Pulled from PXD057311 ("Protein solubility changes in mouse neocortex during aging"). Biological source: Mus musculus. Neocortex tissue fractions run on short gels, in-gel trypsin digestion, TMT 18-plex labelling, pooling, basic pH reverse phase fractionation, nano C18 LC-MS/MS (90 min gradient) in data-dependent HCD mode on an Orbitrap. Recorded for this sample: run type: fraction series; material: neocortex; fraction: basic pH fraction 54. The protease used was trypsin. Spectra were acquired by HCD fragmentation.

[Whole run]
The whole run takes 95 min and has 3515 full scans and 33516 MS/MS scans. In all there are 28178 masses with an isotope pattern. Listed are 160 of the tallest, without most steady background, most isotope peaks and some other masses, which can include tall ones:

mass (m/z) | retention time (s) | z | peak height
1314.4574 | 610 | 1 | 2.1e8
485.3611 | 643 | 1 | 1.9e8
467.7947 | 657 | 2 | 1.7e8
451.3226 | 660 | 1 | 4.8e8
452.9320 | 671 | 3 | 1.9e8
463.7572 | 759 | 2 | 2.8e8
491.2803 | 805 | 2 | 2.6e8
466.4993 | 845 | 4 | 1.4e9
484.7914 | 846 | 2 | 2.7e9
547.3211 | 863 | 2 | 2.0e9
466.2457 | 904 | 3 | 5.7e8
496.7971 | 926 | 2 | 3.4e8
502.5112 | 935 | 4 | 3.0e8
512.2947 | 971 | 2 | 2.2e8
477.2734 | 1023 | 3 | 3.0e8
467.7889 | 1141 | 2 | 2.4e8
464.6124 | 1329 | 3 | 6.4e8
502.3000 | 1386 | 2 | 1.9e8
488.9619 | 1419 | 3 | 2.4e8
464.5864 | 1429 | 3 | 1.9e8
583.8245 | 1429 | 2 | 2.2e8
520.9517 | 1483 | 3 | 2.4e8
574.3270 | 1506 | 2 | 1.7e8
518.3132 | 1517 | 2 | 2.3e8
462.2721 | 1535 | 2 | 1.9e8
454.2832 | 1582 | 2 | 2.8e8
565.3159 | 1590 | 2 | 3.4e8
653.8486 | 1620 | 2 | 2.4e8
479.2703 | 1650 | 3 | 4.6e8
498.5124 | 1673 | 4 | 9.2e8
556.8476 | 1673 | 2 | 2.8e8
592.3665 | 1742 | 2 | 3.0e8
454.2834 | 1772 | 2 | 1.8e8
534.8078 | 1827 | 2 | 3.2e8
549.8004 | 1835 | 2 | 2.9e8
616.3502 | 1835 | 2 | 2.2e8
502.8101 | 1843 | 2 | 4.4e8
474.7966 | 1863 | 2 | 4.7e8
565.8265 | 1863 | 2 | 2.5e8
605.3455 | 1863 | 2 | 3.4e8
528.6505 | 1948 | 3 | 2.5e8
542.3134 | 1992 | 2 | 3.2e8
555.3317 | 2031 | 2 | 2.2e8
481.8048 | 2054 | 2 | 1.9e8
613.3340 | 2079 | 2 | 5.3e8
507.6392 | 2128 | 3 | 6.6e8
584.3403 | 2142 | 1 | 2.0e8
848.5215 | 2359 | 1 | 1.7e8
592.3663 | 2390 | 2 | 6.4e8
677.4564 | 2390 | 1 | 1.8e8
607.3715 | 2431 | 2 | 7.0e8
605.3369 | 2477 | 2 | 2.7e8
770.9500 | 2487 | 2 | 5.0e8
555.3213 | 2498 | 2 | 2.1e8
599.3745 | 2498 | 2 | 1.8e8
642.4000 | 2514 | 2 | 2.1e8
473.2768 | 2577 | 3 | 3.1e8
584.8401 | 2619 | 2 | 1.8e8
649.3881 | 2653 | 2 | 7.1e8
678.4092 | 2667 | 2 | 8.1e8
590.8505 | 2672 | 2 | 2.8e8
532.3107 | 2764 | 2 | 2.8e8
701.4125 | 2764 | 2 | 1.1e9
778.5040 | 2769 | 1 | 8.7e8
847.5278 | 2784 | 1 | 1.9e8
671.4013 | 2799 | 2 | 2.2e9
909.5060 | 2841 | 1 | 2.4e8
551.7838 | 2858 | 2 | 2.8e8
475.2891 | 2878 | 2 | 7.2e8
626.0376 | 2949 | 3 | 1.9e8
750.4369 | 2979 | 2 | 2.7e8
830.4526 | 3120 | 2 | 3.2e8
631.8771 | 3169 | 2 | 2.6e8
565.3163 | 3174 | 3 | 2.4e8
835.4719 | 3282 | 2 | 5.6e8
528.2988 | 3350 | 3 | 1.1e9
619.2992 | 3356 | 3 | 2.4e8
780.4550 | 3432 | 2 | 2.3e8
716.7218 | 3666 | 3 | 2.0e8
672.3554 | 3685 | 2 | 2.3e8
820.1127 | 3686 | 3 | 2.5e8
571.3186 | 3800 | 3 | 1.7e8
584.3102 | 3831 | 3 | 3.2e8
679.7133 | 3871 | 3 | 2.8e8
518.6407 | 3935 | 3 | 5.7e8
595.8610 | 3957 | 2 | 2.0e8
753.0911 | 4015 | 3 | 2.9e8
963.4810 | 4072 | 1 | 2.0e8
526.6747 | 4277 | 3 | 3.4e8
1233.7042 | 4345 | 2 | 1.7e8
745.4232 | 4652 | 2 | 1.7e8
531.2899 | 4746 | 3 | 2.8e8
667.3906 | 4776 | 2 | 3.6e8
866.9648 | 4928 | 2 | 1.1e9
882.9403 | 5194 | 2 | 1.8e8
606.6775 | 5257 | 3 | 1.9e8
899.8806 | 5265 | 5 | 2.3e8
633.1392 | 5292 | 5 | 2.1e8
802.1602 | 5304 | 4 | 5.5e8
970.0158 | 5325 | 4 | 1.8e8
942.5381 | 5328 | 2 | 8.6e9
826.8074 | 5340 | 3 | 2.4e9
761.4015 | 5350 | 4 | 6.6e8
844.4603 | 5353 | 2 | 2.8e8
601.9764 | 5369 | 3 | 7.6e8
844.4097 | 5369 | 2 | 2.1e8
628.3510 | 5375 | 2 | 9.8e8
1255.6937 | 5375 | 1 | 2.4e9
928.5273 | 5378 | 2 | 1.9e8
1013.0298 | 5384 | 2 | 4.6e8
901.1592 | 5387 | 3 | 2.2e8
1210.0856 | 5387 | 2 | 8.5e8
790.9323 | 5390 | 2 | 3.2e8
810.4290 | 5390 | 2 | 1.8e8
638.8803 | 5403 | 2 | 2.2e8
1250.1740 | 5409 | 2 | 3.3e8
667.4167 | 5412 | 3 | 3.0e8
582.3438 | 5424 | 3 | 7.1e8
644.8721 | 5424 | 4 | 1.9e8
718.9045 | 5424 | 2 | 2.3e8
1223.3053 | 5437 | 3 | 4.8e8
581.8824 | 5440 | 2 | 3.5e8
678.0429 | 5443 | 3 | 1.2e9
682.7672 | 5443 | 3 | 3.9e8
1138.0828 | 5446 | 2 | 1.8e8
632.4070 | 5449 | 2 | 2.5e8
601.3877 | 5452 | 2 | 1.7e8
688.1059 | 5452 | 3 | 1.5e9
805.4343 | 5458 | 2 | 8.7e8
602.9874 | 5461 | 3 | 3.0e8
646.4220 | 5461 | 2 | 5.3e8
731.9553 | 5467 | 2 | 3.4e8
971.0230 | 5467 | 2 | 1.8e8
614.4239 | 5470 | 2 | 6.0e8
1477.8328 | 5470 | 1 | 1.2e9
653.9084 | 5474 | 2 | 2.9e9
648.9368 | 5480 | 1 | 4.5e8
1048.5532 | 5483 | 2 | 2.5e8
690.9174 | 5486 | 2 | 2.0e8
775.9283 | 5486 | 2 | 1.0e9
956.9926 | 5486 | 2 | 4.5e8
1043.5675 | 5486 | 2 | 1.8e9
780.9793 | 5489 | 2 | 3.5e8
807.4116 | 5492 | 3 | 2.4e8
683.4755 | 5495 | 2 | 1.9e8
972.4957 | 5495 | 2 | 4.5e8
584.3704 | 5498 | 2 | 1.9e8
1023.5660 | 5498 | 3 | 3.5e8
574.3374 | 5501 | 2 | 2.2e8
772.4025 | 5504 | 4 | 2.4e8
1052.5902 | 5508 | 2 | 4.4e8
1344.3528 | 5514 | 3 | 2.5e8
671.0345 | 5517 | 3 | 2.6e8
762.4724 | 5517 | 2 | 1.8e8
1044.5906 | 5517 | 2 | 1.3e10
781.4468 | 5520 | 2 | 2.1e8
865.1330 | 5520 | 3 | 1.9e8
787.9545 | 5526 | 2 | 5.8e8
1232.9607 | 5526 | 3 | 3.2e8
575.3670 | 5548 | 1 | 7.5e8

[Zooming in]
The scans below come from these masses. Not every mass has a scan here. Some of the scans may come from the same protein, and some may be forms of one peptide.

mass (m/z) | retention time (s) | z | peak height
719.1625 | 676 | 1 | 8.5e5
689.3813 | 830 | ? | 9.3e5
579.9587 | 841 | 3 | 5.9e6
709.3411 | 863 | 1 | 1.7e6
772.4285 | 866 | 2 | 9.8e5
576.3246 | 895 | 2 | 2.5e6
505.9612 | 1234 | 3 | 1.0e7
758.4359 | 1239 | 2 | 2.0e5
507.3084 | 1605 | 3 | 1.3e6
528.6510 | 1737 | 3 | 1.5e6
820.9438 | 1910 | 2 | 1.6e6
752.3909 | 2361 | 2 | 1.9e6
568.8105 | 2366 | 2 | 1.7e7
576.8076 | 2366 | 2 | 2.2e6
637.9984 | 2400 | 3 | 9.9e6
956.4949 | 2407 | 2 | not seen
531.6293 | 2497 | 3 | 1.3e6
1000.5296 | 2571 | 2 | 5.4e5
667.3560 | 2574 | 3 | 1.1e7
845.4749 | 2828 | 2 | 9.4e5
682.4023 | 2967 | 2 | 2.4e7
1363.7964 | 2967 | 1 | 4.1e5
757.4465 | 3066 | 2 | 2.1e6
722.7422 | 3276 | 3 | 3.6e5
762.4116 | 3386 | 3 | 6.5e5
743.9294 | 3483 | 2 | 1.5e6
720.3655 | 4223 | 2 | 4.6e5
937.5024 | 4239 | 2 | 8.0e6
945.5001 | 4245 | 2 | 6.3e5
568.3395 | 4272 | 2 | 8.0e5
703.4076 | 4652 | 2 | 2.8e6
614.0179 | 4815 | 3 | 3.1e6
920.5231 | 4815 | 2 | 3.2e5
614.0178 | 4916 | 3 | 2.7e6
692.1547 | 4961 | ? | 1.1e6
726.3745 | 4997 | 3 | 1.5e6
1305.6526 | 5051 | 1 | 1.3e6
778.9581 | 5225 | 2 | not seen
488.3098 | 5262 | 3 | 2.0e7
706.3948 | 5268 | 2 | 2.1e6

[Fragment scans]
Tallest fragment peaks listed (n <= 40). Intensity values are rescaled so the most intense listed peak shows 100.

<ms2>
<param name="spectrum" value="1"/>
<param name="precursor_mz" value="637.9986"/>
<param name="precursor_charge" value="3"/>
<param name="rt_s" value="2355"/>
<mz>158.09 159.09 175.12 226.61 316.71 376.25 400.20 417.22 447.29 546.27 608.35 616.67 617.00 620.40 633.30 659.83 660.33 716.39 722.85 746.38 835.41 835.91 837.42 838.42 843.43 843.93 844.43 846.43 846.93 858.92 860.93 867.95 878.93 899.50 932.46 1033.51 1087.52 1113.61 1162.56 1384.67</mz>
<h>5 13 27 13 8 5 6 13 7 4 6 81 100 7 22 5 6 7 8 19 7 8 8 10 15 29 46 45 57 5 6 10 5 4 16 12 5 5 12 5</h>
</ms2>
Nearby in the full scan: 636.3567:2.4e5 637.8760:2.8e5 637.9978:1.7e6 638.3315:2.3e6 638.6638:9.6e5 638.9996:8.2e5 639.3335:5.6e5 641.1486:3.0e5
Suggested sequence: [+304.2071]-AAM[+15.9949]RETWLSENQR (99%)
Explained peaks:
* 158.09 = y1-17
* 159.09 = W immonium
* 175.12 = y1
* 376.25 = b1
* 400.20 = y3-17
* 417.22 = y3
* 447.29 = b2
* 546.27 = y4
* 616.67 = prec-64^3
* 617.00 = prec-64^3 iso1
* 633.30 = y5
* 659.83 = y10^2
* 660.33 = y10^2 iso1
* 746.38 = y6
* 860.93 = b12-17^2
* 932.46 = y7
* 1033.51 = y8
* 1162.56 = y9

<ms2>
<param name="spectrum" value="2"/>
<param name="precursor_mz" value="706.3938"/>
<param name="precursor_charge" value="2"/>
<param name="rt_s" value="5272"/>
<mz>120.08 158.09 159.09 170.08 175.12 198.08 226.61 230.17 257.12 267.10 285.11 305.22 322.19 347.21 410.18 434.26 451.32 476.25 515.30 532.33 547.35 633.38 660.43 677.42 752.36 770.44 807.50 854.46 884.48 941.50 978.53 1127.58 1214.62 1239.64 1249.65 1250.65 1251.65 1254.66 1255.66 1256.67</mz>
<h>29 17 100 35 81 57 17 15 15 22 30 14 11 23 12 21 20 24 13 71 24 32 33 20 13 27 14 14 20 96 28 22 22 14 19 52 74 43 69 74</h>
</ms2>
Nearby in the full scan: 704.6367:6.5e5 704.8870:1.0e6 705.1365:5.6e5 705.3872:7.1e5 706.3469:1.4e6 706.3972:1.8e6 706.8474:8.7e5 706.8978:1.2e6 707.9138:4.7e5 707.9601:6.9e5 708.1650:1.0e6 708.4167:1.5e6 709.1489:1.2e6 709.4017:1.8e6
Suggested sequence: [+304.2071]-ELIFEETAR (99%)
Explained peaks:
* 120.08 = F immonium
* 158.09 = y1-17
* 175.12 = y1
* 305.22 = cleaved tag
* 347.21 = y3
* 434.26 = b1
* 476.25 = y4
* 547.35 = b2
* 660.43 = b3
* 752.36 = y6
* 807.50 = b4
* 978.53 = y8

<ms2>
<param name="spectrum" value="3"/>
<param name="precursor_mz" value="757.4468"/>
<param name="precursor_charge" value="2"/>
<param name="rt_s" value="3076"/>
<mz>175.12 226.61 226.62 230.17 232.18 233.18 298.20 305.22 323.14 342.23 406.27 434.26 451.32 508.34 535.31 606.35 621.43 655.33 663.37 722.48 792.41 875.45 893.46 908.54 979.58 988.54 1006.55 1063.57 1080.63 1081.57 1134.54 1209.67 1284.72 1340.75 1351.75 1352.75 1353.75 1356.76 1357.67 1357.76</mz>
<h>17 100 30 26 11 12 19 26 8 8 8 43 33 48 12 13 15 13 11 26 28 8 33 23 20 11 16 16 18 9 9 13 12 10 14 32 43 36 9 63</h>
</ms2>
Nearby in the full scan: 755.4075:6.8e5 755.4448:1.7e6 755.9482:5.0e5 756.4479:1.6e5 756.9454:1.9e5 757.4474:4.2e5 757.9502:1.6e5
Suggested sequence: [+304.2071]-ETAGETLGK[+304.2071] (99%)
Explained peaks:
* 305.22 = cleaved tag
* 406.27 = a1
* 434.26 = b1
* 451.32 = y1
* 508.34 = y2
* 535.31 = b2
* 606.35 = b3
* 621.43 = y3
* 663.37 = b4
* 722.48 = y4
* 792.41 = b5
* 875.45 = b6-18
* 893.46 = b6
* 908.54 = y6
* 979.58 = y7
* 988.54 = b7-18
* 1006.55 = b7
* 1063.57 = b8
* 1080.63 = y8

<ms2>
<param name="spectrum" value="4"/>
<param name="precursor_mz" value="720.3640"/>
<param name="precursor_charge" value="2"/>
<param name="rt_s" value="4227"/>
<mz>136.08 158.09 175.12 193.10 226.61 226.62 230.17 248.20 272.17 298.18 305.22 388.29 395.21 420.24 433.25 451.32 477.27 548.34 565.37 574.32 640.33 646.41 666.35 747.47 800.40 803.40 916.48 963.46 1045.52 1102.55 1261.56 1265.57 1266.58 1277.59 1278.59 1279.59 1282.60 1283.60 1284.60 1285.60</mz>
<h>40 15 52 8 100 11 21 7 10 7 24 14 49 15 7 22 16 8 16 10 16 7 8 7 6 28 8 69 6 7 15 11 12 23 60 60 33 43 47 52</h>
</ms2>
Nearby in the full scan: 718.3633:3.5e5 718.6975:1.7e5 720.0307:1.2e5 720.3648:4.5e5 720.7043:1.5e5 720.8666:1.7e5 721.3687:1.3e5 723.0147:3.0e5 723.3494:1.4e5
Suggested sequence: [+304.2071]-GDYYLEGYR (99%)
Explained peaks:
* 136.08 = Y immonium
* 158.09 = y1-17
* 175.12 = y1
* 305.22 = cleaved tag
* 395.21 = y3
* 477.27 = b2
* 640.33 = b3
* 800.40 = y6
* 803.40 = b4
* 916.48 = b5
* 963.46 = y7
* 1045.52 = b6
* 1102.55 = b7

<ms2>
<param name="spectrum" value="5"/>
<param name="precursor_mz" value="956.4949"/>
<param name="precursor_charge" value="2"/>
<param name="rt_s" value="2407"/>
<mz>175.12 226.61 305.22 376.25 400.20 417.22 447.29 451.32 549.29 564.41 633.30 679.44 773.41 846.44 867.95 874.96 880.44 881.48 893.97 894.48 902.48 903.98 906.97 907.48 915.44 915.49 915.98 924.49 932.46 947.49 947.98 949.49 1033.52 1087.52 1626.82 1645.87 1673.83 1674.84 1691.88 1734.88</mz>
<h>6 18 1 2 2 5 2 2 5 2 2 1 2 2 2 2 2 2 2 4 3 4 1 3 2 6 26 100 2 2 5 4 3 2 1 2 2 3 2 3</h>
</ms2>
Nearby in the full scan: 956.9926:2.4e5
Same neutral mass as scan 1, in a different charge state. The peaks in common include scan 1's b1, b2, y1, y3, y5, y7 and y8.
Suggested sequence: [+304.2071]-AAM[+15.9949]RETWLSENQR (90%)
Explained peaks:
* 175.12 = y1
* 305.22 = cleaved tag
* 376.25 = b1
* 400.20 = y3-17
* 417.22 = y3
* 447.29 = b2
* 633.30 = y5
* 915.44 = y7-17
* 924.49 = prec-64^2
* 932.46 = y7
* 947.49 = prec-18^2
* 947.98 = prec-17^2
* 1033.52 = y8

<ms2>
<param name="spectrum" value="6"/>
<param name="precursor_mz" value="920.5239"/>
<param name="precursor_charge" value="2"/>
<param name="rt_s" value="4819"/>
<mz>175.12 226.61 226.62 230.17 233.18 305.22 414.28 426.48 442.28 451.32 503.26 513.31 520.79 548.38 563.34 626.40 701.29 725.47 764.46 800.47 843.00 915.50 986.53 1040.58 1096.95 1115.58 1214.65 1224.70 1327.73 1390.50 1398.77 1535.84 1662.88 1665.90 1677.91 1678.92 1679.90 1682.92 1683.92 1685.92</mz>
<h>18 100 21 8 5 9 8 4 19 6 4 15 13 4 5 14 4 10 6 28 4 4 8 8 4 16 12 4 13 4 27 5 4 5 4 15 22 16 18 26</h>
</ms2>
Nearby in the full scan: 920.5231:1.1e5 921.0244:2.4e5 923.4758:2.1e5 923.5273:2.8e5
Suggested sequence: [+304.2071]-HALVEADIAIQAER (99%)
Explained peaks:
* 175.12 = y1
* 305.22 = cleaved tag
* 414.28 = a1
* 442.28 = b1
* 503.26 = y4
* 513.31 = b2
* 520.79 = b7^2
* 626.40 = b3
* 725.47 = b4
* 800.47 = y7
* 915.50 = y8
* 986.53 = y9
* 1040.58 = b7
* 1115.58 = y10
* 1214.65 = y11
* 1224.70 = b9
* 1327.73 = y12
* 1398.77 = y13

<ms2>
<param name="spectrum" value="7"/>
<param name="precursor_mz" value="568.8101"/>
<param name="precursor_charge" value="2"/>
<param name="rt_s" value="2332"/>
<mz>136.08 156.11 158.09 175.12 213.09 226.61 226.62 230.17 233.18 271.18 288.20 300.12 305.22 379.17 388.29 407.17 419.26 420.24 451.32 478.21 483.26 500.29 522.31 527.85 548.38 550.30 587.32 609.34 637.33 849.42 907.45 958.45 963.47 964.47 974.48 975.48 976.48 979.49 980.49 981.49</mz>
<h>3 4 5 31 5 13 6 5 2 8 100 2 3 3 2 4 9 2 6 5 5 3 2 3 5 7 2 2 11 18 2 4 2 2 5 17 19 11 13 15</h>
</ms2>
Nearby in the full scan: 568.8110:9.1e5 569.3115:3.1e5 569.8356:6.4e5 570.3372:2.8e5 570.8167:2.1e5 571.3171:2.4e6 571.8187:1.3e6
Suggested sequence: [+304.2071]-NMSPDLR (95%)
Explained peaks:
* 158.09 = y1-17
* 175.12 = y1
* 213.09 = int PD
* 271.18 = y2-17
* 288.20 = y2
* 300.12 = int SPD
* 305.22 = cleaved tag
* 419.26 = b1
* 483.26 = y4-17
* 500.29 = y4
* 522.31 = a2
* 550.30 = b2
* 587.32 = y5
* 609.34 = a3
* 637.33 = b3
* 849.42 = b5

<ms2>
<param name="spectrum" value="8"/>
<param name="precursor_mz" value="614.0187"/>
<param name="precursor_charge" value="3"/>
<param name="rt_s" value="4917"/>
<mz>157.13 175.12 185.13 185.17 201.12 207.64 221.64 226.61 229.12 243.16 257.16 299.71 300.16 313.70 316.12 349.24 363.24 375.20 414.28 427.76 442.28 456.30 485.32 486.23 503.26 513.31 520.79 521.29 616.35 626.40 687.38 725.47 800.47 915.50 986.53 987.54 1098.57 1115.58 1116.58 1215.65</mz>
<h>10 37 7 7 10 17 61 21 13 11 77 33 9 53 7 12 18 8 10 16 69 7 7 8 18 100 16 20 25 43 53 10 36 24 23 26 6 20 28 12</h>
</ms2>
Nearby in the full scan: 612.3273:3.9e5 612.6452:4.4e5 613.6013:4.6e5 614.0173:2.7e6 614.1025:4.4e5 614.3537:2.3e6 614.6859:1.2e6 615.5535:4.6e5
Same neutral mass as scan 6, at another charge, but 2 min later. Recurring here: scan 6's b4, b7^2, y1, y4, y7, y8, y9 and y10.
Suggested sequence: [+304.2071]-HALVEADIAIQAER (99%)
Explained peaks:
* 157.13 = int AL-28
* 175.12 = y1
* 185.13 = int AL
* 201.12 = int VE-28
* 221.64 = b1^2
* 229.12 = int VE
* 257.16 = b2^2
* 300.16 = int VEA
* 313.70 = b3^2
* 316.12 = int EAD
* 363.24 = b4^2
* 375.20 = y3
* 414.28 = a1
* 427.76 = b5^2
* 442.28 = b1
* 485.32 = a2
* 486.23 = y4-17
* 503.26 = y4
* 513.31 = b2
* 520.79 = b7^2
* 521.29 = b7^2 iso1
* 616.35 = y5
* 626.40 = b3
* 687.38 = y6
* 725.47 = b4
* 800.47 = y7
* 915.50 = y8
* 986.53 = y9
* 987.54 = y9 iso1
* 1115.58 = y10
* 1116.58 = y10 iso1

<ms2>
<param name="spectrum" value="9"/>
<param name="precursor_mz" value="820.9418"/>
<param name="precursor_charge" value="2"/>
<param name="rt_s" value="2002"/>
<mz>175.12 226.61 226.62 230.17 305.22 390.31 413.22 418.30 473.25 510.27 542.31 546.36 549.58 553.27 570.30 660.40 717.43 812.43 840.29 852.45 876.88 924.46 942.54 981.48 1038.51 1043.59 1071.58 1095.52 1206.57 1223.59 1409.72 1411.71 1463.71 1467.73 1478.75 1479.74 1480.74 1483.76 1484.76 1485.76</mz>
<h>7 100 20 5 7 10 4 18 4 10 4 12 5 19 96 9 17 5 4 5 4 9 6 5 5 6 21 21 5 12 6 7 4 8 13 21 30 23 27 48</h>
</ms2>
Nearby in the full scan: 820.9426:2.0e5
Suggested sequence: [+304.2071]-LQGGGPQEPPNSR (99%)
Explained peaks:
* 175.12 = y1
* 305.22 = cleaved tag
* 390.31 = a1
* 418.30 = b1
* 473.25 = y4
* 546.36 = b2
* 553.27 = y5-17
* 570.30 = y5
* 660.40 = b4
* 717.43 = b5
* 812.43 = prec-17^2
* 924.46 = y8
* 942.54 = b7
* 981.48 = y9
* 1038.51 = y10
* 1043.59 = a8
* 1071.58 = b8
* 1095.52 = y11
* 1223.59 = y12

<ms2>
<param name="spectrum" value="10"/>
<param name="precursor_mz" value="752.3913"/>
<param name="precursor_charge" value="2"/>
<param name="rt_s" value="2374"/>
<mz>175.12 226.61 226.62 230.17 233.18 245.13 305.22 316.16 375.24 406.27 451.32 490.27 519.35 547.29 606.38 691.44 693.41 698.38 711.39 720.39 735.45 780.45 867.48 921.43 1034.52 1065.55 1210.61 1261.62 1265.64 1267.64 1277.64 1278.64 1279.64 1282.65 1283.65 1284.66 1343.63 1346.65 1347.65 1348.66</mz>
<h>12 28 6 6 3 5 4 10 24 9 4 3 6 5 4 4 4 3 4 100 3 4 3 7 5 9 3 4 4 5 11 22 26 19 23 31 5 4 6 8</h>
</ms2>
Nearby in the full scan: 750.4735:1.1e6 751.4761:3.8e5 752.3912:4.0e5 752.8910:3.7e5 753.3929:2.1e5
Suggested sequence: [+304.2071]-TLSSSSM[+15.9949]DLSR (99%)
Explained peaks:
* 175.12 = y1
* 245.13 = y2-17
* 305.22 = cleaved tag
* 375.24 = y3
* 406.27 = b1
* 490.27 = y4
* 519.35 = b2
* 606.38 = b3
* 693.41 = b4
* 720.39 = prec-64^2
* 780.45 = b5
* 867.48 = b6
* 921.43 = y9-64
* 1034.52 = y10-64
* 1065.55 = b8-64

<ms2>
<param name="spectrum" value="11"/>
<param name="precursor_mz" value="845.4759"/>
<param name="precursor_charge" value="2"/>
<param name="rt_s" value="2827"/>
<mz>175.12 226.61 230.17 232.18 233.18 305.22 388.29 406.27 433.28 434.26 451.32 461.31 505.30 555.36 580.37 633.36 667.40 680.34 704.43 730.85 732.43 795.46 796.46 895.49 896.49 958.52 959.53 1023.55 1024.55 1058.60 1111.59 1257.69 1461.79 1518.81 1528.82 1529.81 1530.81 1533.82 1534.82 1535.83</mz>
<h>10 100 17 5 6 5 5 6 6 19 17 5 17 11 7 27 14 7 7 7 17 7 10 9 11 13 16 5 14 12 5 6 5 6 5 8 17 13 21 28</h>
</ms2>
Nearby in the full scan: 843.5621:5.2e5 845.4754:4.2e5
Suggested sequence: [+304.2071]-EAQVYQSEK[+304.2071] (99%)
Explained peaks:
* 305.22 = cleaved tag
* 406.27 = a1
* 434.26 = b1
* 451.32 = y1
* 505.30 = b2
* 580.37 = y2
* 633.36 = b3
* 667.40 = y3
* 704.43 = a4
* 732.43 = b4
* 795.46 = y4
* 895.49 = b5
* 958.52 = y5
* 959.53 = y5 iso1
* 1023.55 = b6

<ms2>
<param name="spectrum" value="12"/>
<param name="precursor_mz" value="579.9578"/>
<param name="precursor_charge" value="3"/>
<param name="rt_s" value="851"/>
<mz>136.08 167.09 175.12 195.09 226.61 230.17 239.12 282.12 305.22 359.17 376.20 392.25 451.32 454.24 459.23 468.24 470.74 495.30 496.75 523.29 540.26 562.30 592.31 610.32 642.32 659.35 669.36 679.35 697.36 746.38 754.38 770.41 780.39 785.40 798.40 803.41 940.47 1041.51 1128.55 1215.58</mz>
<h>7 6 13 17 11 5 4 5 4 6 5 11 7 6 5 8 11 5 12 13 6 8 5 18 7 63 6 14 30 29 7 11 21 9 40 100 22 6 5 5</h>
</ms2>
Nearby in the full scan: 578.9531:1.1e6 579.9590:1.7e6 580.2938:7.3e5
Suggested sequence: [+304.2071]-SMSSTHGSPSVNSR (99%)
Explained peaks:
* 167.09 = int HG-28
* 175.12 = y1
* 195.09 = int HG
* 239.12 = int TH
* 282.12 = int HGS
* 305.22 = cleaved tag
* 359.17 = y3-17
* 376.20 = y3
* 392.25 = b1
* 459.23 = b6-18^2
* 468.24 = b6^2
* 470.74 = y9^2
* 496.75 = b7^2
* 523.29 = b2
* 540.26 = b8^2
* 562.30 = y5
* 592.31 = b3-18
* 610.32 = b3
* 642.32 = y6-17
* 659.35 = y6
* 669.36 = a4
* 679.35 = b4-18
* 697.36 = b4
* 746.38 = y7
* 770.41 = a5
* 780.39 = b5-18
* 785.40 = y8-18
* 798.40 = b5
* 803.41 = y8
* 940.47 = y9
* 1041.51 = y10
* 1128.55 = y11
* 1215.58 = y12

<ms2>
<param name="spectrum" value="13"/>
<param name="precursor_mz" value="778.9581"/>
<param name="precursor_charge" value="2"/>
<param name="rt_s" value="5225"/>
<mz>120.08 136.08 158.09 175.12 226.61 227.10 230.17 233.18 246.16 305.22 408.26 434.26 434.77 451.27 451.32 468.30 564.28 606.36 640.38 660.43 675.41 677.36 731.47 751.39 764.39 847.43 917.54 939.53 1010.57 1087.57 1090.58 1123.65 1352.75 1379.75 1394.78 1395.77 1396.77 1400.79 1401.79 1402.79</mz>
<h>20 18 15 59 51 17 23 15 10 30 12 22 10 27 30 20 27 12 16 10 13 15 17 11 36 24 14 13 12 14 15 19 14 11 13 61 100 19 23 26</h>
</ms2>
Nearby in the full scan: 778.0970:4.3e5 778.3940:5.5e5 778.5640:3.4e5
Suggested sequence: [+304.2071]-EIAGLEATPPVR (99%)
Explained peaks:
* 158.09 = y1-17
* 175.12 = y1
* 305.22 = cleaved tag
* 434.26 = b1
* 451.27 = y4-17
* 468.30 = y4
* 640.38 = y6
* 675.41 = b4
* 917.54 = b6
* 939.53 = y9
* 1010.57 = y10
* 1123.65 = y11

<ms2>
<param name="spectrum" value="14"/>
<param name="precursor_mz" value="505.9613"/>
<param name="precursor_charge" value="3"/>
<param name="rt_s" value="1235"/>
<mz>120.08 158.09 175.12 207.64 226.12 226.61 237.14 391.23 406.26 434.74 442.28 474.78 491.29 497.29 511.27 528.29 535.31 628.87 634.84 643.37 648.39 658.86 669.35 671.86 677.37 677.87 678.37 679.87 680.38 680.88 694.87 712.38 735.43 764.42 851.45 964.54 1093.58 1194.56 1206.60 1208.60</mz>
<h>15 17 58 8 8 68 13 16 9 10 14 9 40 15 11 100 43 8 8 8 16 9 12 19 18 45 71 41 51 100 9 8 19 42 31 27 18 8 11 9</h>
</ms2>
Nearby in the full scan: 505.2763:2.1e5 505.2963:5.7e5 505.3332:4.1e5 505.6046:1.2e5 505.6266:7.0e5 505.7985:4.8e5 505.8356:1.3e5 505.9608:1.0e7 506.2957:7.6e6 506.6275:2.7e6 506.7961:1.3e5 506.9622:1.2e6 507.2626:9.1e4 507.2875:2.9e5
Suggested sequence: [+304.2071]-TELSPRPGAAGR (99%)
Explained peaks:
* 158.09 = y1-17
* 175.12 = y1
* 226.12 = int PGA
* 391.23 = y8^2
* 406.26 = b1
* 434.74 = y9^2
* 491.29 = y10^2
* 511.27 = y6-17
* 528.29 = y6
* 535.31 = b2
* 648.39 = b3
* 735.43 = b4
* 764.42 = y8-17
* 851.45 = y9-17
* 964.54 = y10-17
* 1093.58 = y11-17

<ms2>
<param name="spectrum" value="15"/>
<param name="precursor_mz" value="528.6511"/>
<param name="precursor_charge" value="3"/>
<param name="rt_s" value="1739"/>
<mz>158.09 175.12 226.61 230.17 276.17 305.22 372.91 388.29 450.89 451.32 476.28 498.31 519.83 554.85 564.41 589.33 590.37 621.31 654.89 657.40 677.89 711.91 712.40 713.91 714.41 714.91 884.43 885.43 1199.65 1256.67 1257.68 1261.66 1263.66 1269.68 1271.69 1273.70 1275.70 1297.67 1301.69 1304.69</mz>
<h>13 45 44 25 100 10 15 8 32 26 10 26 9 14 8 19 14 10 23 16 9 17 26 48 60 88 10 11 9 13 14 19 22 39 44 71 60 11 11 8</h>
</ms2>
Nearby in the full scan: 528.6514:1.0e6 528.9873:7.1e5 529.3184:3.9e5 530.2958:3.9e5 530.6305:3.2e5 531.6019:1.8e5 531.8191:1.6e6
Suggested sequence: [+304.2071]-EK[+304.2071]EIAETR (99%)
Explained peaks:
* 158.09 = y1-17
* 175.12 = y1
* 276.17 = y2
* 305.22 = cleaved tag
* 498.31 = b3^2
* 554.85 = b4^2
* 589.33 = y5
* 590.37 = b5^2
* 654.89 = b6^2

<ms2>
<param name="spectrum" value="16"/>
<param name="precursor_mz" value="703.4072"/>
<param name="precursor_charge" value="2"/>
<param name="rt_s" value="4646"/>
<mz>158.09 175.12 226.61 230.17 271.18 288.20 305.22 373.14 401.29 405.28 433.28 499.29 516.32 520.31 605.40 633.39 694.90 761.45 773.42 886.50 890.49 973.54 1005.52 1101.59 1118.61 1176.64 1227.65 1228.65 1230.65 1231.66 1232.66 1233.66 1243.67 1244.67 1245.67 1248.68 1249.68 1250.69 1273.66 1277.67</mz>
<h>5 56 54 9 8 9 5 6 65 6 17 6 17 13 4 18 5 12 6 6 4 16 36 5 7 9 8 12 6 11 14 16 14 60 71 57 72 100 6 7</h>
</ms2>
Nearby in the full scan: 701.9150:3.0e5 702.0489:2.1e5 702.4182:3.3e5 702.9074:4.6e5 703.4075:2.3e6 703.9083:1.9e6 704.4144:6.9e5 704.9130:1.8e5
Suggested sequence: [+304.2071]-QSLQEDLLR (99%)
Explained peaks:
* 158.09 = y1-17
* 175.12 = y1
* 271.18 = y2-17
* 288.20 = y2
* 305.22 = cleaved tag
* 373.14 = int QED
* 401.29 = y3
* 405.28 = a1
* 433.28 = b1
* 499.29 = y4-17
* 516.32 = y4
* 520.31 = b2
* 605.40 = a3
* 633.39 = b3
* 694.90 = prec-17^2
* 761.45 = b4
* 773.42 = y6
* 886.50 = y7
* 890.49 = b5
* 973.54 = y8
* 1005.52 = b6
* 1101.59 = b7-17
* 1118.61 = b7

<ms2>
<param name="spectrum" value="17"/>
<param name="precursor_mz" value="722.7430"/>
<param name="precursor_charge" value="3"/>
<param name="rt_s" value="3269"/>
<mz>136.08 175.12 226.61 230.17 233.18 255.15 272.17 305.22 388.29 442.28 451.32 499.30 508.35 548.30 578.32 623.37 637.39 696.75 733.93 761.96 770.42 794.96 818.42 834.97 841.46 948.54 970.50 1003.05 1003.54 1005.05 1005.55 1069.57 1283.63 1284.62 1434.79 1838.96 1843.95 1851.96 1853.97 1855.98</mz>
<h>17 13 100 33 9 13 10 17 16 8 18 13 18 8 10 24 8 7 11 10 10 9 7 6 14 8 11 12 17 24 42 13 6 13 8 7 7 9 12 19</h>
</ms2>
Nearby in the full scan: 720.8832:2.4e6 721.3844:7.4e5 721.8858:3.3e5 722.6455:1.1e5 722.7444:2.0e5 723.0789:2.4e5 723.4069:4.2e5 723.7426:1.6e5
Suggested sequence: [+304.2071]-GTDSK[+304.2071]VEAAAEVQPR (99%)
Explained peaks:
* 175.12 = y1
* 255.15 = y2-17
* 272.17 = y2
* 305.22 = cleaved tag
* 499.30 = y4
* 578.32 = b3
* 770.42 = y7
* 794.96 = y12^2
* 841.46 = y8
* 970.50 = y9
* 1069.57 = y10

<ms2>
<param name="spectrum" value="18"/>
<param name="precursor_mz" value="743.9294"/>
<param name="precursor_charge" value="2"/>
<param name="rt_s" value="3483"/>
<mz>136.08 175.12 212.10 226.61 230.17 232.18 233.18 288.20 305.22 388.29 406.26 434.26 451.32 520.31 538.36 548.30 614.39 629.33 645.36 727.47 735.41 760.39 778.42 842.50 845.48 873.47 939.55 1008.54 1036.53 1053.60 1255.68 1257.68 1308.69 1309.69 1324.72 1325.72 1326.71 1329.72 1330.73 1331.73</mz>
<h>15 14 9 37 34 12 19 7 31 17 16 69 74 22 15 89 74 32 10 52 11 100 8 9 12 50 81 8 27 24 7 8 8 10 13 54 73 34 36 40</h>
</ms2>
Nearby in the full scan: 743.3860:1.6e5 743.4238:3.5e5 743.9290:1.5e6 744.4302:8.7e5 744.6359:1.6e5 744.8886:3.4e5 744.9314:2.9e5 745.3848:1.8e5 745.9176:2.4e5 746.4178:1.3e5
Suggested sequence: [+304.2071]-ENPDIYK[+304.2071] (99%)
Explained peaks:
* 136.08 = Y immonium
* 212.10 = int NP
* 305.22 = cleaved tag
* 406.26 = a1
* 434.26 = b1
* 451.32 = y1
* 520.31 = a2
* 548.30 = b2
* 614.39 = y2
* 645.36 = b3
* 727.47 = y3
* 735.41 = prec-17^2
* 760.39 = b4
* 842.50 = y4
* 845.48 = a5
* 873.47 = b5
* 939.55 = y5
* 1008.54 = a6
* 1036.53 = b6
* 1053.60 = y6

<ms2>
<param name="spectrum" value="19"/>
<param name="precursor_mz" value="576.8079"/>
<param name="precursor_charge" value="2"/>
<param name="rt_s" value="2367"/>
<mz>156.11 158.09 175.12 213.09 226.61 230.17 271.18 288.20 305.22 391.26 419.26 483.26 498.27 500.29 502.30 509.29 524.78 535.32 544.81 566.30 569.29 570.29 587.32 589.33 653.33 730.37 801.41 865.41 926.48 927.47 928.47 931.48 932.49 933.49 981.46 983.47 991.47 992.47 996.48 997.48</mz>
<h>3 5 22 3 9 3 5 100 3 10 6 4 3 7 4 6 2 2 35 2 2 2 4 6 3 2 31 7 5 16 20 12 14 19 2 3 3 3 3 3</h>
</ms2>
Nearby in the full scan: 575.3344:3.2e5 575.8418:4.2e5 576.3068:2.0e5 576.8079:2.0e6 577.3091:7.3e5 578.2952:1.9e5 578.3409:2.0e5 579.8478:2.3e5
Compared with scan 7, this peptide measures about 16.00 Da heavier. Shared peaks include that scan's b1, y1, y2, y4 and y5. Moved by the same mass: scan 7's b2 to 566.30, b3 to 653.33, b5 to 865.41.
Suggested sequence: [+304.2071]-NM[+15.9949]SPDLR (99%)
Explained peaks:
* 158.09 = y1-17
* 175.12 = y1
* 213.09 = int PD
* 271.18 = y2-17
* 288.20 = y2
* 305.22 = cleaved tag
* 391.26 = a1
* 419.26 = b1
* 483.26 = y4-17
* 500.29 = y4
* 502.30 = b2-64
* 544.81 = prec-64^2
* 566.30 = b2
* 570.29 = y5-17
* 587.32 = y5
* 589.33 = b3-64
* 653.33 = b3
* 801.41 = b5-64
* 865.41 = b5

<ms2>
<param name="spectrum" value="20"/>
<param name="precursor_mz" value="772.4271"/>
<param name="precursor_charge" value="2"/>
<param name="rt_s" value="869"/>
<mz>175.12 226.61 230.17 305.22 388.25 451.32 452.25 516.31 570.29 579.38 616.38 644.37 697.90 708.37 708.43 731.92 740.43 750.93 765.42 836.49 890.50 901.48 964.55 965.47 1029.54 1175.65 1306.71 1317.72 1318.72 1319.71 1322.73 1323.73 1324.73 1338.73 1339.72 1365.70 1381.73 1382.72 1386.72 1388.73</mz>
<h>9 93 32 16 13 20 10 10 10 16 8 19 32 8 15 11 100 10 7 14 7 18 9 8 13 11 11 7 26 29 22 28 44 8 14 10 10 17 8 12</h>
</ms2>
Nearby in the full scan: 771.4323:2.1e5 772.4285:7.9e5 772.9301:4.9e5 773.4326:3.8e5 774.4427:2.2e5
Suggested sequence: [+304.2071]-M[+15.9949]QQQEQK[+304.2071] (90%)
Explained peaks:
* 305.22 = cleaved tag
* 451.32 = y1
* 452.25 = b1
* 516.31 = b2-64
* 579.38 = y2
* 644.37 = b3-64
* 708.37 = b3
* 708.43 = y3
* 740.43 = prec-64^2
* 836.49 = y4
* 901.48 = b5-64
* 964.55 = y5
* 965.47 = b5
* 1029.54 = b6-64

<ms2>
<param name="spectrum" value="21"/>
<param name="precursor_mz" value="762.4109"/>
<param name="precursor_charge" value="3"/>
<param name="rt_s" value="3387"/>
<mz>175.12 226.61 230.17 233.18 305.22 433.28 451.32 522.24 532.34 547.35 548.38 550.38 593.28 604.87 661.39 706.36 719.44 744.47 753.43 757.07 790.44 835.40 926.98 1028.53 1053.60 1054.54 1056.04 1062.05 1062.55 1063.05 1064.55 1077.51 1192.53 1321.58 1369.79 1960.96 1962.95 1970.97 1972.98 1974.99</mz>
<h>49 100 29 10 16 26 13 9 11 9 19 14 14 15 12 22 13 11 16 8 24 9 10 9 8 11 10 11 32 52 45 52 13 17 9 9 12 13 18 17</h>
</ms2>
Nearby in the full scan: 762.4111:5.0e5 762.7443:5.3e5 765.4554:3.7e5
Suggested sequence: [+304.2071]-QVK[+304.2071]EDNQEIASMER (99%)
Explained peaks:
* 175.12 = y1
* 305.22 = cleaved tag
* 433.28 = b1
* 522.24 = y4
* 532.34 = b2
* 547.35 = b4^2
* 593.28 = y5
* 604.87 = b5^2
* 706.36 = y6
* 790.44 = b8^2
* 835.40 = y7
* 926.98 = y13^2
* 1077.51 = y9
* 1192.53 = y10
* 1321.58 = y11

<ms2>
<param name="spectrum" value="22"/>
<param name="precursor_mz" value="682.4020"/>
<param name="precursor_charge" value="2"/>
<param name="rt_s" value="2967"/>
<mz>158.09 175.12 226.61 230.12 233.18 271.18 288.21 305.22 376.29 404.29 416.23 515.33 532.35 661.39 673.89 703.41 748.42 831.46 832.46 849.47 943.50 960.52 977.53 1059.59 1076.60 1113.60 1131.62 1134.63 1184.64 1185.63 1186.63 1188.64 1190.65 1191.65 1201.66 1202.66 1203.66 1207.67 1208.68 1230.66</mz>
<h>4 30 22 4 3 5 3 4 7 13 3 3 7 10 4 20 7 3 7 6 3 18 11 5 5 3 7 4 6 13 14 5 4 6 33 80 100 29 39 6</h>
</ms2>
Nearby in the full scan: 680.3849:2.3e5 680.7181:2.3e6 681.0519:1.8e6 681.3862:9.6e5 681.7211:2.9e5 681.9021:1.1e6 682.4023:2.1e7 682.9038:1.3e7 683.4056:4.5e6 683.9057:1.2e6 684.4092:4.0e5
Suggested sequence: [+304.2071]-VQESTQVLR (99%)
Explained peaks:
* 158.09 = y1-17
* 175.12 = y1
* 271.18 = y2-17
* 288.21 = y2
* 305.22 = cleaved tag
* 376.29 = a1
* 404.29 = b1
* 515.33 = y4
* 532.35 = b2
* 661.39 = b3
* 673.89 = prec-17^2
* 703.41 = y6
* 748.42 = b4
* 831.46 = b5-18
* 832.46 = y7
* 849.47 = b5
* 943.50 = y8-17
* 960.52 = y8
* 977.53 = b6
* 1076.60 = b7

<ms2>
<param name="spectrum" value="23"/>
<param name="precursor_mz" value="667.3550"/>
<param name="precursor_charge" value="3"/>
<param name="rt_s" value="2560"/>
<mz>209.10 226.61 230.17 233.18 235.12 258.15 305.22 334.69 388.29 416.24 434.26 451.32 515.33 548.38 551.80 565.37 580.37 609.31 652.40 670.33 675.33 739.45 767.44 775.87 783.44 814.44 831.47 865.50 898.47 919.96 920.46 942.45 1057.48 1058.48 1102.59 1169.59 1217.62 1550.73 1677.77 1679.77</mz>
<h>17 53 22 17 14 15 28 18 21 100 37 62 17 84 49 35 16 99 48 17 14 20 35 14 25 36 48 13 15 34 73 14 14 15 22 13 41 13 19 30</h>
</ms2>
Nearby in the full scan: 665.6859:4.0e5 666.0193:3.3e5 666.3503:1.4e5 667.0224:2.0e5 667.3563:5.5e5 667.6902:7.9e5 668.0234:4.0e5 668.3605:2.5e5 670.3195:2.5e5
Suggested sequence: [+304.2071]-RAPSDVGDDMSNK[+304.2071] (99%)
Explained peaks:
* 305.22 = cleaved tag
* 416.24 = b5^2
* 451.32 = y1
* 515.33 = b2-17
* 551.80 = b8^2
* 565.37 = y2
* 609.31 = b9^2
* 652.40 = y3
* 783.44 = y4
* 814.44 = b5-17
* 831.47 = b5
* 898.47 = y5
* 1102.59 = b8
* 1169.59 = y8
* 1217.62 = b9

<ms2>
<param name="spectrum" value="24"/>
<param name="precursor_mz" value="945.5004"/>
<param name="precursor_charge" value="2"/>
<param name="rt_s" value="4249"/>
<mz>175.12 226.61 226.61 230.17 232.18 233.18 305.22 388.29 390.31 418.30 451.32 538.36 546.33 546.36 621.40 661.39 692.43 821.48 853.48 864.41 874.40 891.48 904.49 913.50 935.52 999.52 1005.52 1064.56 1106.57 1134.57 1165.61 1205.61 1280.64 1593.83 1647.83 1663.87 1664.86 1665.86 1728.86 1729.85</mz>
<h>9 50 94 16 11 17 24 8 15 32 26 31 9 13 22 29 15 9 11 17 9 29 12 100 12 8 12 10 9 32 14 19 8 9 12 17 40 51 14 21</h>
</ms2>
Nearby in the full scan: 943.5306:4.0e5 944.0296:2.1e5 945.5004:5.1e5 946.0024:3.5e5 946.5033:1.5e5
Suggested sequence: [+304.2071]-LQDTENEAM[+15.9949]SK[+304.2071] (99%)
Explained peaks:
* 305.22 = cleaved tag
* 390.31 = a1
* 418.30 = b1
* 451.32 = y1
* 538.36 = y2
* 546.36 = b2
* 621.40 = y3-64
* 661.39 = b3
* 692.43 = y4-64
* 821.48 = y5-64
* 891.48 = b5
* 913.50 = prec-64^2
* 935.52 = y6-64
* 999.52 = y6
* 1005.52 = b6
* 1064.56 = y7-64
* 1106.57 = a7
* 1134.57 = b7
* 1165.61 = y8-64
* 1205.61 = b8
* 1280.64 = y9-64

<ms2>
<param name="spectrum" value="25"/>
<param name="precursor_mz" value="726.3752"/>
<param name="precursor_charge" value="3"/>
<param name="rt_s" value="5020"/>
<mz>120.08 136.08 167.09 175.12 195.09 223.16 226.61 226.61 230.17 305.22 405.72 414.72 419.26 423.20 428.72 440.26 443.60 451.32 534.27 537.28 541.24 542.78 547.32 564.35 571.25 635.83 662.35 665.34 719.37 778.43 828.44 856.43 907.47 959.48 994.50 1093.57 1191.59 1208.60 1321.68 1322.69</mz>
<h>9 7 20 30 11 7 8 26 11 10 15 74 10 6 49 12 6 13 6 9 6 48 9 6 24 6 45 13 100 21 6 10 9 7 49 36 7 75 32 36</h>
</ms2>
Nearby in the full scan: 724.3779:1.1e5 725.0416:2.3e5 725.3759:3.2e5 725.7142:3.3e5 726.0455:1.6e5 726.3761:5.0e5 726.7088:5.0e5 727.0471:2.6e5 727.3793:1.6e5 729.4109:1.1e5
Suggested sequence: [+304.2071]-NQDGHIDVSEIQQSFR (99%)
Explained peaks:
* 120.08 = F immonium
* 167.09 = int GH-28
* 175.12 = y1
* 195.09 = int GH
* 305.22 = cleaved tag
* 419.26 = b1
* 423.20 = int DGHI
* 428.72 = b5^2
* 534.27 = b7-17^2
* 537.28 = y4
* 542.78 = b7^2
* 547.32 = b2
* 635.83 = b9^2
* 662.35 = b3
* 665.34 = y5
* 719.37 = b4
* 778.43 = y6
* 828.44 = a5
* 856.43 = b5
* 907.47 = y7
* 994.50 = y8
* 1093.57 = y9
* 1208.60 = y10
* 1321.68 = y11
* 1322.69 = y11 iso1

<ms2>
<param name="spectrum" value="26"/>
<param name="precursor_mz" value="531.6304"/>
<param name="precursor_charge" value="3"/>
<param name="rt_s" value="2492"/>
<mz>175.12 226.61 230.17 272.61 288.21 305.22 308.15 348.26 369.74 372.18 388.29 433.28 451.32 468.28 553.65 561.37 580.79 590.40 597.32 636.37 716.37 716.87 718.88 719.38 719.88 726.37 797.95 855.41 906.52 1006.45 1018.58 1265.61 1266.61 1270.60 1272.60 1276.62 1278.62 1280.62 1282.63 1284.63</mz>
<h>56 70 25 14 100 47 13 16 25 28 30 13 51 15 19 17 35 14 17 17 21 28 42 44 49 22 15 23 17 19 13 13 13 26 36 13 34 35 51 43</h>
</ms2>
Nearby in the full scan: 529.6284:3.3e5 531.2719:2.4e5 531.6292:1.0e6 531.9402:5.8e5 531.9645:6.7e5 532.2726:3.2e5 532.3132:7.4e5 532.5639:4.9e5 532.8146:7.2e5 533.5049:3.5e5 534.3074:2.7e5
Suggested sequence: [+304.2071]-YEEEMRK[+304.2071] (90%)
Explained peaks:
* 305.22 = cleaved tag
* 369.74 = y3^2
* 451.32 = y1
* 468.28 = b1
* 590.40 = y2-17
* 597.32 = b2
* 726.37 = b3
* 855.41 = b4

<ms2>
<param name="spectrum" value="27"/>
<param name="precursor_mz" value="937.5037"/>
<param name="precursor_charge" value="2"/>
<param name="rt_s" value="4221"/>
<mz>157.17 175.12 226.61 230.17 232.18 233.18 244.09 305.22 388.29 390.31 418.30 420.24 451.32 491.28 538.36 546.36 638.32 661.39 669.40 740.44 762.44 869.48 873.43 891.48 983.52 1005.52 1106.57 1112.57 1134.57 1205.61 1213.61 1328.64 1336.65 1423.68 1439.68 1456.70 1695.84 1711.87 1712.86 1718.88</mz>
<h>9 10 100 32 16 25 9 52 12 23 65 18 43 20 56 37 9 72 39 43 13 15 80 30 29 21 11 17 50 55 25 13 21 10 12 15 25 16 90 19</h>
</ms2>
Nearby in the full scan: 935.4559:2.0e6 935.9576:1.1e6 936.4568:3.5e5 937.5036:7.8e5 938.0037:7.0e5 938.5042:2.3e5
Against scan 24, this peptide measures about 15.99 Da lighter. Shared peaks include that scan's b2, b3, b5, b6, b7, b8, y1 and y2. Shifted by that mass: scan 24's y6 to 983.52.
Suggested sequence: [+304.2071]-LQDTENEAMSK[+304.2071] (99%)
Explained peaks:
* 244.09 = int QD
* 305.22 = cleaved tag
* 390.31 = a1
* 418.30 = b1
* 451.32 = y1
* 538.36 = y2
* 546.36 = b2
* 661.39 = b3
* 669.40 = y3
* 740.44 = y4
* 762.44 = b4
* 869.48 = y5
* 891.48 = b5
* 983.52 = y6
* 1005.52 = b6
* 1106.57 = a7
* 1112.57 = y7
* 1134.57 = b7
* 1205.61 = b8
* 1213.61 = y8
* 1328.64 = y9
* 1336.65 = b9
* 1423.68 = b10
* 1439.68 = y10-17
* 1456.70 = y10

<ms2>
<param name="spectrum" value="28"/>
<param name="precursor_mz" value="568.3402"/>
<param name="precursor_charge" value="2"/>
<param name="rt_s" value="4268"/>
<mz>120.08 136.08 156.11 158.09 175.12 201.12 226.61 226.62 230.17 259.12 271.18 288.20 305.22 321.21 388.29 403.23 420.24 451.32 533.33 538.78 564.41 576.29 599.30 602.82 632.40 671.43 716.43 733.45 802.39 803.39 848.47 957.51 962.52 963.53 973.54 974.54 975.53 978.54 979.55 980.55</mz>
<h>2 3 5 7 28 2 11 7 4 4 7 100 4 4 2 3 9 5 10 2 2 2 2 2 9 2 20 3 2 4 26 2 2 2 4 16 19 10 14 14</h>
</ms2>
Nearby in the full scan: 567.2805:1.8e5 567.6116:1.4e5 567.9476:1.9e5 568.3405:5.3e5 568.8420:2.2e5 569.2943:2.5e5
Suggested sequence: [+304.2071]-DLVTDLR (98%)
Explained peaks:
* 158.09 = y1-17
* 175.12 = y1
* 201.12 = int VT
* 271.18 = y2-17
* 288.20 = y2
* 305.22 = cleaved tag
* 403.23 = y3
* 420.24 = b1
* 533.33 = b2
* 632.40 = b3
* 716.43 = y6
* 733.45 = b4
* 848.47 = b5

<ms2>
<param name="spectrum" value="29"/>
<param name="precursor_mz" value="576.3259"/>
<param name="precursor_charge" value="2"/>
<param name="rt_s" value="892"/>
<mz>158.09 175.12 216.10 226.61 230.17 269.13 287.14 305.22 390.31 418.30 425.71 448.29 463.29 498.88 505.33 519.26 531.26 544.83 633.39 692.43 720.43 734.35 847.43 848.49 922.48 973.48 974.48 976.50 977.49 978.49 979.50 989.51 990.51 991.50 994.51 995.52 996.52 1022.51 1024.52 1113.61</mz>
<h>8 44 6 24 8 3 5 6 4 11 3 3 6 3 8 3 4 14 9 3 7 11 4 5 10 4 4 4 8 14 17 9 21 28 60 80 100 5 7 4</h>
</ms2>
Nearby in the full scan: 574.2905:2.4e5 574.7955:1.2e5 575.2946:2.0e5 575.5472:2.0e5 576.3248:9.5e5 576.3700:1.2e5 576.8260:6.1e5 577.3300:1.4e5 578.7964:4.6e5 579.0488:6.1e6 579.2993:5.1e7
Suggested sequence: [+304.2071]-LSQSQER (99%)
Explained peaks:
* 158.09 = y1-17
* 175.12 = y1
* 287.14 = y2-17
* 305.22 = cleaved tag
* 390.31 = a1
* 418.30 = b1
* 505.33 = b2
* 519.26 = y4
* 633.39 = b3
* 692.43 = a4
* 720.43 = b4
* 734.35 = y6
* 848.49 = b5

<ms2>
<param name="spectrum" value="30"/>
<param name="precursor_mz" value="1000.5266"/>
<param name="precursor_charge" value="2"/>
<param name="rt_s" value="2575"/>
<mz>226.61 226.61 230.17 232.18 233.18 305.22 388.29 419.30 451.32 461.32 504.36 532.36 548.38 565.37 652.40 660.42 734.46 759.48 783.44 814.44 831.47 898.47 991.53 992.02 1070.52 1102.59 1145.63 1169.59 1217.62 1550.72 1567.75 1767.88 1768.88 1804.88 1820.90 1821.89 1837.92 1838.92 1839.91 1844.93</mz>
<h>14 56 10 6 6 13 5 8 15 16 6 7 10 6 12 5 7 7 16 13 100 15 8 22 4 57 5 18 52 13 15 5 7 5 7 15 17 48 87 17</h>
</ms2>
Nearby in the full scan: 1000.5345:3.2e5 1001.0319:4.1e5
Same neutral mass as scan 23, at another charge and at about the same time. Recurring here: scan 23's b8, b9, y1, y2, y3, y4, y5 and y8.
Suggested sequence: [+304.2071]-RAPSDVGDDMSNK[+304.2071] (99%)
Explained peaks:
* 305.22 = cleaved tag
* 451.32 = y1
* 461.32 = b1
* 504.36 = a2
* 532.36 = b2
* 565.37 = y2
* 652.40 = y3
* 783.44 = y4
* 814.44 = b5-17
* 831.47 = b5
* 898.47 = y5
* 991.53 = prec-18^2
* 992.02 = prec-17^2
* 1070.52 = y7
* 1102.59 = b8
* 1169.59 = y8
* 1217.62 = b9

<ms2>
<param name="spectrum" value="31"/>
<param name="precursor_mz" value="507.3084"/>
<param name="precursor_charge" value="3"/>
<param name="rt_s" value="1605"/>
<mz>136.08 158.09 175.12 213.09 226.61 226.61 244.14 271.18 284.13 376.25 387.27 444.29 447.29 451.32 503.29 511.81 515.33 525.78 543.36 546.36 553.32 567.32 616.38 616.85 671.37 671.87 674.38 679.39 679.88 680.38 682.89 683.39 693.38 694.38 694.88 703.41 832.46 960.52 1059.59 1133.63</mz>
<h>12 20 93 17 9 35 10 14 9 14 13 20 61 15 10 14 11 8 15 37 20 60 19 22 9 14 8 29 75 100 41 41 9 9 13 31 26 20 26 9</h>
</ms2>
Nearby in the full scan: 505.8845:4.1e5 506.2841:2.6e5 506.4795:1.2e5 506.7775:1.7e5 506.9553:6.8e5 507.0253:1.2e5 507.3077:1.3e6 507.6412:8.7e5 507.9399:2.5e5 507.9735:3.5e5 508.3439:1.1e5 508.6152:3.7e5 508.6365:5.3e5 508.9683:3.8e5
Compared with scan 22, the neutral mass is about 156.11 Da heavier. Shared peaks include that scan's y1, y4, y6, y7 and y8. Shifted by that mass: scan 22's b6 to 1133.63 (b7 here).
Suggested sequence: [+304.2071]-RVQESTQVLR (90%)
Explained peaks:
* 158.09 = y1-17
* 175.12 = y1
* 271.18 = y2-17
* 387.27 = y3
* 503.29 = b6^2
* 515.33 = y4
* 543.36 = b2-17
* 567.32 = b7^2
* 616.38 = y5
* 616.85 = b8^2
* 703.41 = y6
* 832.46 = y7
* 960.52 = y8
* 1059.59 = y9
* 1133.63 = b7

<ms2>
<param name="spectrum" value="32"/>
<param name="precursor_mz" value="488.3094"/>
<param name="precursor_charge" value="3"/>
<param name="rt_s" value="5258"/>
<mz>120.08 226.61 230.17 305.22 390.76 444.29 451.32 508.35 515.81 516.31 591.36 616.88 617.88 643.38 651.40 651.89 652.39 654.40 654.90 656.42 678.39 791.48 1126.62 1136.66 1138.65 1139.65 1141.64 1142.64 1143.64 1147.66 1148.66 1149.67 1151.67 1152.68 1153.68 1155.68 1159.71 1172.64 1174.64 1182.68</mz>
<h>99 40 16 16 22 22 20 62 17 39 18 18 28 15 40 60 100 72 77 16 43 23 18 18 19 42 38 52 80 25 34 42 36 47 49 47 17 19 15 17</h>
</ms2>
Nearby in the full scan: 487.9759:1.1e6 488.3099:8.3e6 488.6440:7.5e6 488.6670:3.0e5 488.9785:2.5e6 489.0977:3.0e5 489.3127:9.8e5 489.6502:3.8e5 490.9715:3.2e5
Suggested sequence: [+304.2071]-RFSLFGK[+304.2071] (85%) / [+304.2071]-RFSIFGK[+304.2071] (5%)
Explained peaks, assuming the first:
* 120.08 = F immonium
* 305.22 = cleaved tag
* 451.32 = y1
* 508.35 = y2
* 591.36 = b2-17
* 678.39 = b3-17
* 791.48 = b4-17

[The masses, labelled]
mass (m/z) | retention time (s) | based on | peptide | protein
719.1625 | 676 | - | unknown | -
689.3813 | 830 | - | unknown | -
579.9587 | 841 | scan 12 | [+304.2071]-SMSSTHGSPSVNSR | Cep170
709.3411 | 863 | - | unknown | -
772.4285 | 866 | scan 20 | [+304.2071]-M[+15.9949]QQQEQK[+304.2071] | Cep170
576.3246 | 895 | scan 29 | [+304.2071]-LSQSQER | Tpr
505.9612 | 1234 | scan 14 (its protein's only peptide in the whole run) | [+304.2071]-TELSPRPGAAGR | Eif2b4 (rests on one peptide)
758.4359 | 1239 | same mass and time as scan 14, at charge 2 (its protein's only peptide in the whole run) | [+304.2071]-TELSPRPGAAGR | Eif2b4 (rests on one peptide)
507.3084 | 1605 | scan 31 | [+304.2071]-RVQESTQVLR | Fmnl2 (or a close relative)
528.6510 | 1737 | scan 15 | [+304.2071]-EK[+304.2071]EIAETR | Tpr
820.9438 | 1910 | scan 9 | [+304.2071]-LQGGGPQEPPNSR | Klc2
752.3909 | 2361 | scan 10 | [+304.2071]-TLSSSSM[+15.9949]DLSR | Klc2
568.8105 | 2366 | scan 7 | [+304.2071]-NMSPDLR | Add3 (or a close relative)
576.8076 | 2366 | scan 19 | [+304.2071]-NM[+15.9949]SPDLR | Add3 (or a close relative)
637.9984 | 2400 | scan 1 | [+304.2071]-AAM[+15.9949]RETWLSENQR | Sptbn1
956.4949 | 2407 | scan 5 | [+304.2071]-AAM[+15.9949]RETWLSENQR | Sptbn1
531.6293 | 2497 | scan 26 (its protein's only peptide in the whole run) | [+304.2071]-YEEEMRK[+304.2071] | Purg (rests on one peptide)
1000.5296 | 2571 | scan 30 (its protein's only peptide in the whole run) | [+304.2071]-RAPSDVGDDMSNK[+304.2071] | Sdc4 (rests on one peptide)
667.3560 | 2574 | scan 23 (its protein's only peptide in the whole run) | [+304.2071]-RAPSDVGDDMSNK[+304.2071] | Sdc4 (rests on one peptide)
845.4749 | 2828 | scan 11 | [+304.2071]-EAQVYQSEK[+304.2071] | Cep170
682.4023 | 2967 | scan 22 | [+304.2071]-VQESTQVLR | Fmnl2 (or a close relative)
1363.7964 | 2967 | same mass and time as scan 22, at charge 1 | [+304.2071]-VQESTQVLR | Fmnl2 (or a close relative)
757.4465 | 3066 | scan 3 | [+304.2071]-ETAGETLGK[+304.2071] | Glce
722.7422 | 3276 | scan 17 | [+304.2071]-GTDSK[+304.2071]VEAAAEVQPR | Cep170
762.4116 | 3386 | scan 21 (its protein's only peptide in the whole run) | [+304.2071]-QVK[+304.2071]EDNQEIASMER | Ift74 (rests on one peptide)
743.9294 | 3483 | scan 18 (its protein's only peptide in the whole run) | [+304.2071]-ENPDIYK[+304.2071] | Wbp11 (rests on one peptide)
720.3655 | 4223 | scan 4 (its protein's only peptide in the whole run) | [+304.2071]-GDYYLEGYR | Pcmtd1 (rests on one peptide)
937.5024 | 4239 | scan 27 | [+304.2071]-LQDTENEAMSK[+304.2071] | Fmnl2
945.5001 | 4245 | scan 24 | [+304.2071]-LQDTENEAM[+15.9949]SK[+304.2071] | Fmnl2
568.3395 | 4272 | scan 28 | [+304.2071]-DLVTDLR | Glce
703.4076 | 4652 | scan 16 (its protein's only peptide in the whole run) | [+304.2071]-QSLQEDLLR | Msh2 (rests on one peptide)
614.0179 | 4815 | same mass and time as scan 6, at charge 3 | [+304.2071]-HALVEADIAIQAER | Sptbn1
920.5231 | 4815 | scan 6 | [+304.2071]-HALVEADIAIQAER | Sptbn1
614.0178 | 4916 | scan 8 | [+304.2071]-HALVEADIAIQAER | Sptbn1
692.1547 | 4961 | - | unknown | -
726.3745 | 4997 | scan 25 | [+304.2071]-NQDGHIDVSEIQQSFR | Slc25a23
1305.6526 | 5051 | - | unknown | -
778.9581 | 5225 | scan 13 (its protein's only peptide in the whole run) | [+304.2071]-EIAGLEATPPVR | Peak1 (rests on one peptide)
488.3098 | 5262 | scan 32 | [+304.2071]-RFSLFGK[+304.2071] | Sptbn1 (or a close relative)
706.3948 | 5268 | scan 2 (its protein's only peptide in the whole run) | [+304.2071]-ELIFEETAR | Mapk1 (rests on one peptide)

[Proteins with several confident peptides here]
- Scans 1, 5, 6, 8 and 32: 3 peptides of Spectrin beta chain, non-erythrocytic 1 (Sptbn1, Q62261). These scans cover residues 431-443, 570-583 and 2355-2361 of its 2363 residues. 1 of the peptides could also come from a close relative.
- Scans 3 and 28: 2 peptides of D-glucuronyl C5-epimerase (Glce, Q9EPS3). These scans cover residues 354-360 and 525-533 of its 618 residues.
- Scans 9 and 10: 2 peptides of Kinesin light chain (Klc2, Q91YS4). These scans cover residues 561-573 and 603-613 of its 619 residues.
- Scans 11, 12, 17 and 20: 4 peptides of Centrosomal protein of 170 kDa (Cep170, Q6A065). These scans cover residues 138-152, 676-684, 740-746 and 1206-1219 of its 1588 residues.
- Scans 15 and 29: 2 peptides of Nucleoprotein TPR (Tpr, F6ZDS4). These scans cover residues 135-141 and 1280-1287 of its 2431 residues.
- Scans 22, 24, 27 and 31: 3 peptides of Formin-like protein 2 (Fmnl2, A2APV2). These scans cover residues 99-108 and 409-419 of its 1086 residues. 2 of the peptides could also come from a close relative.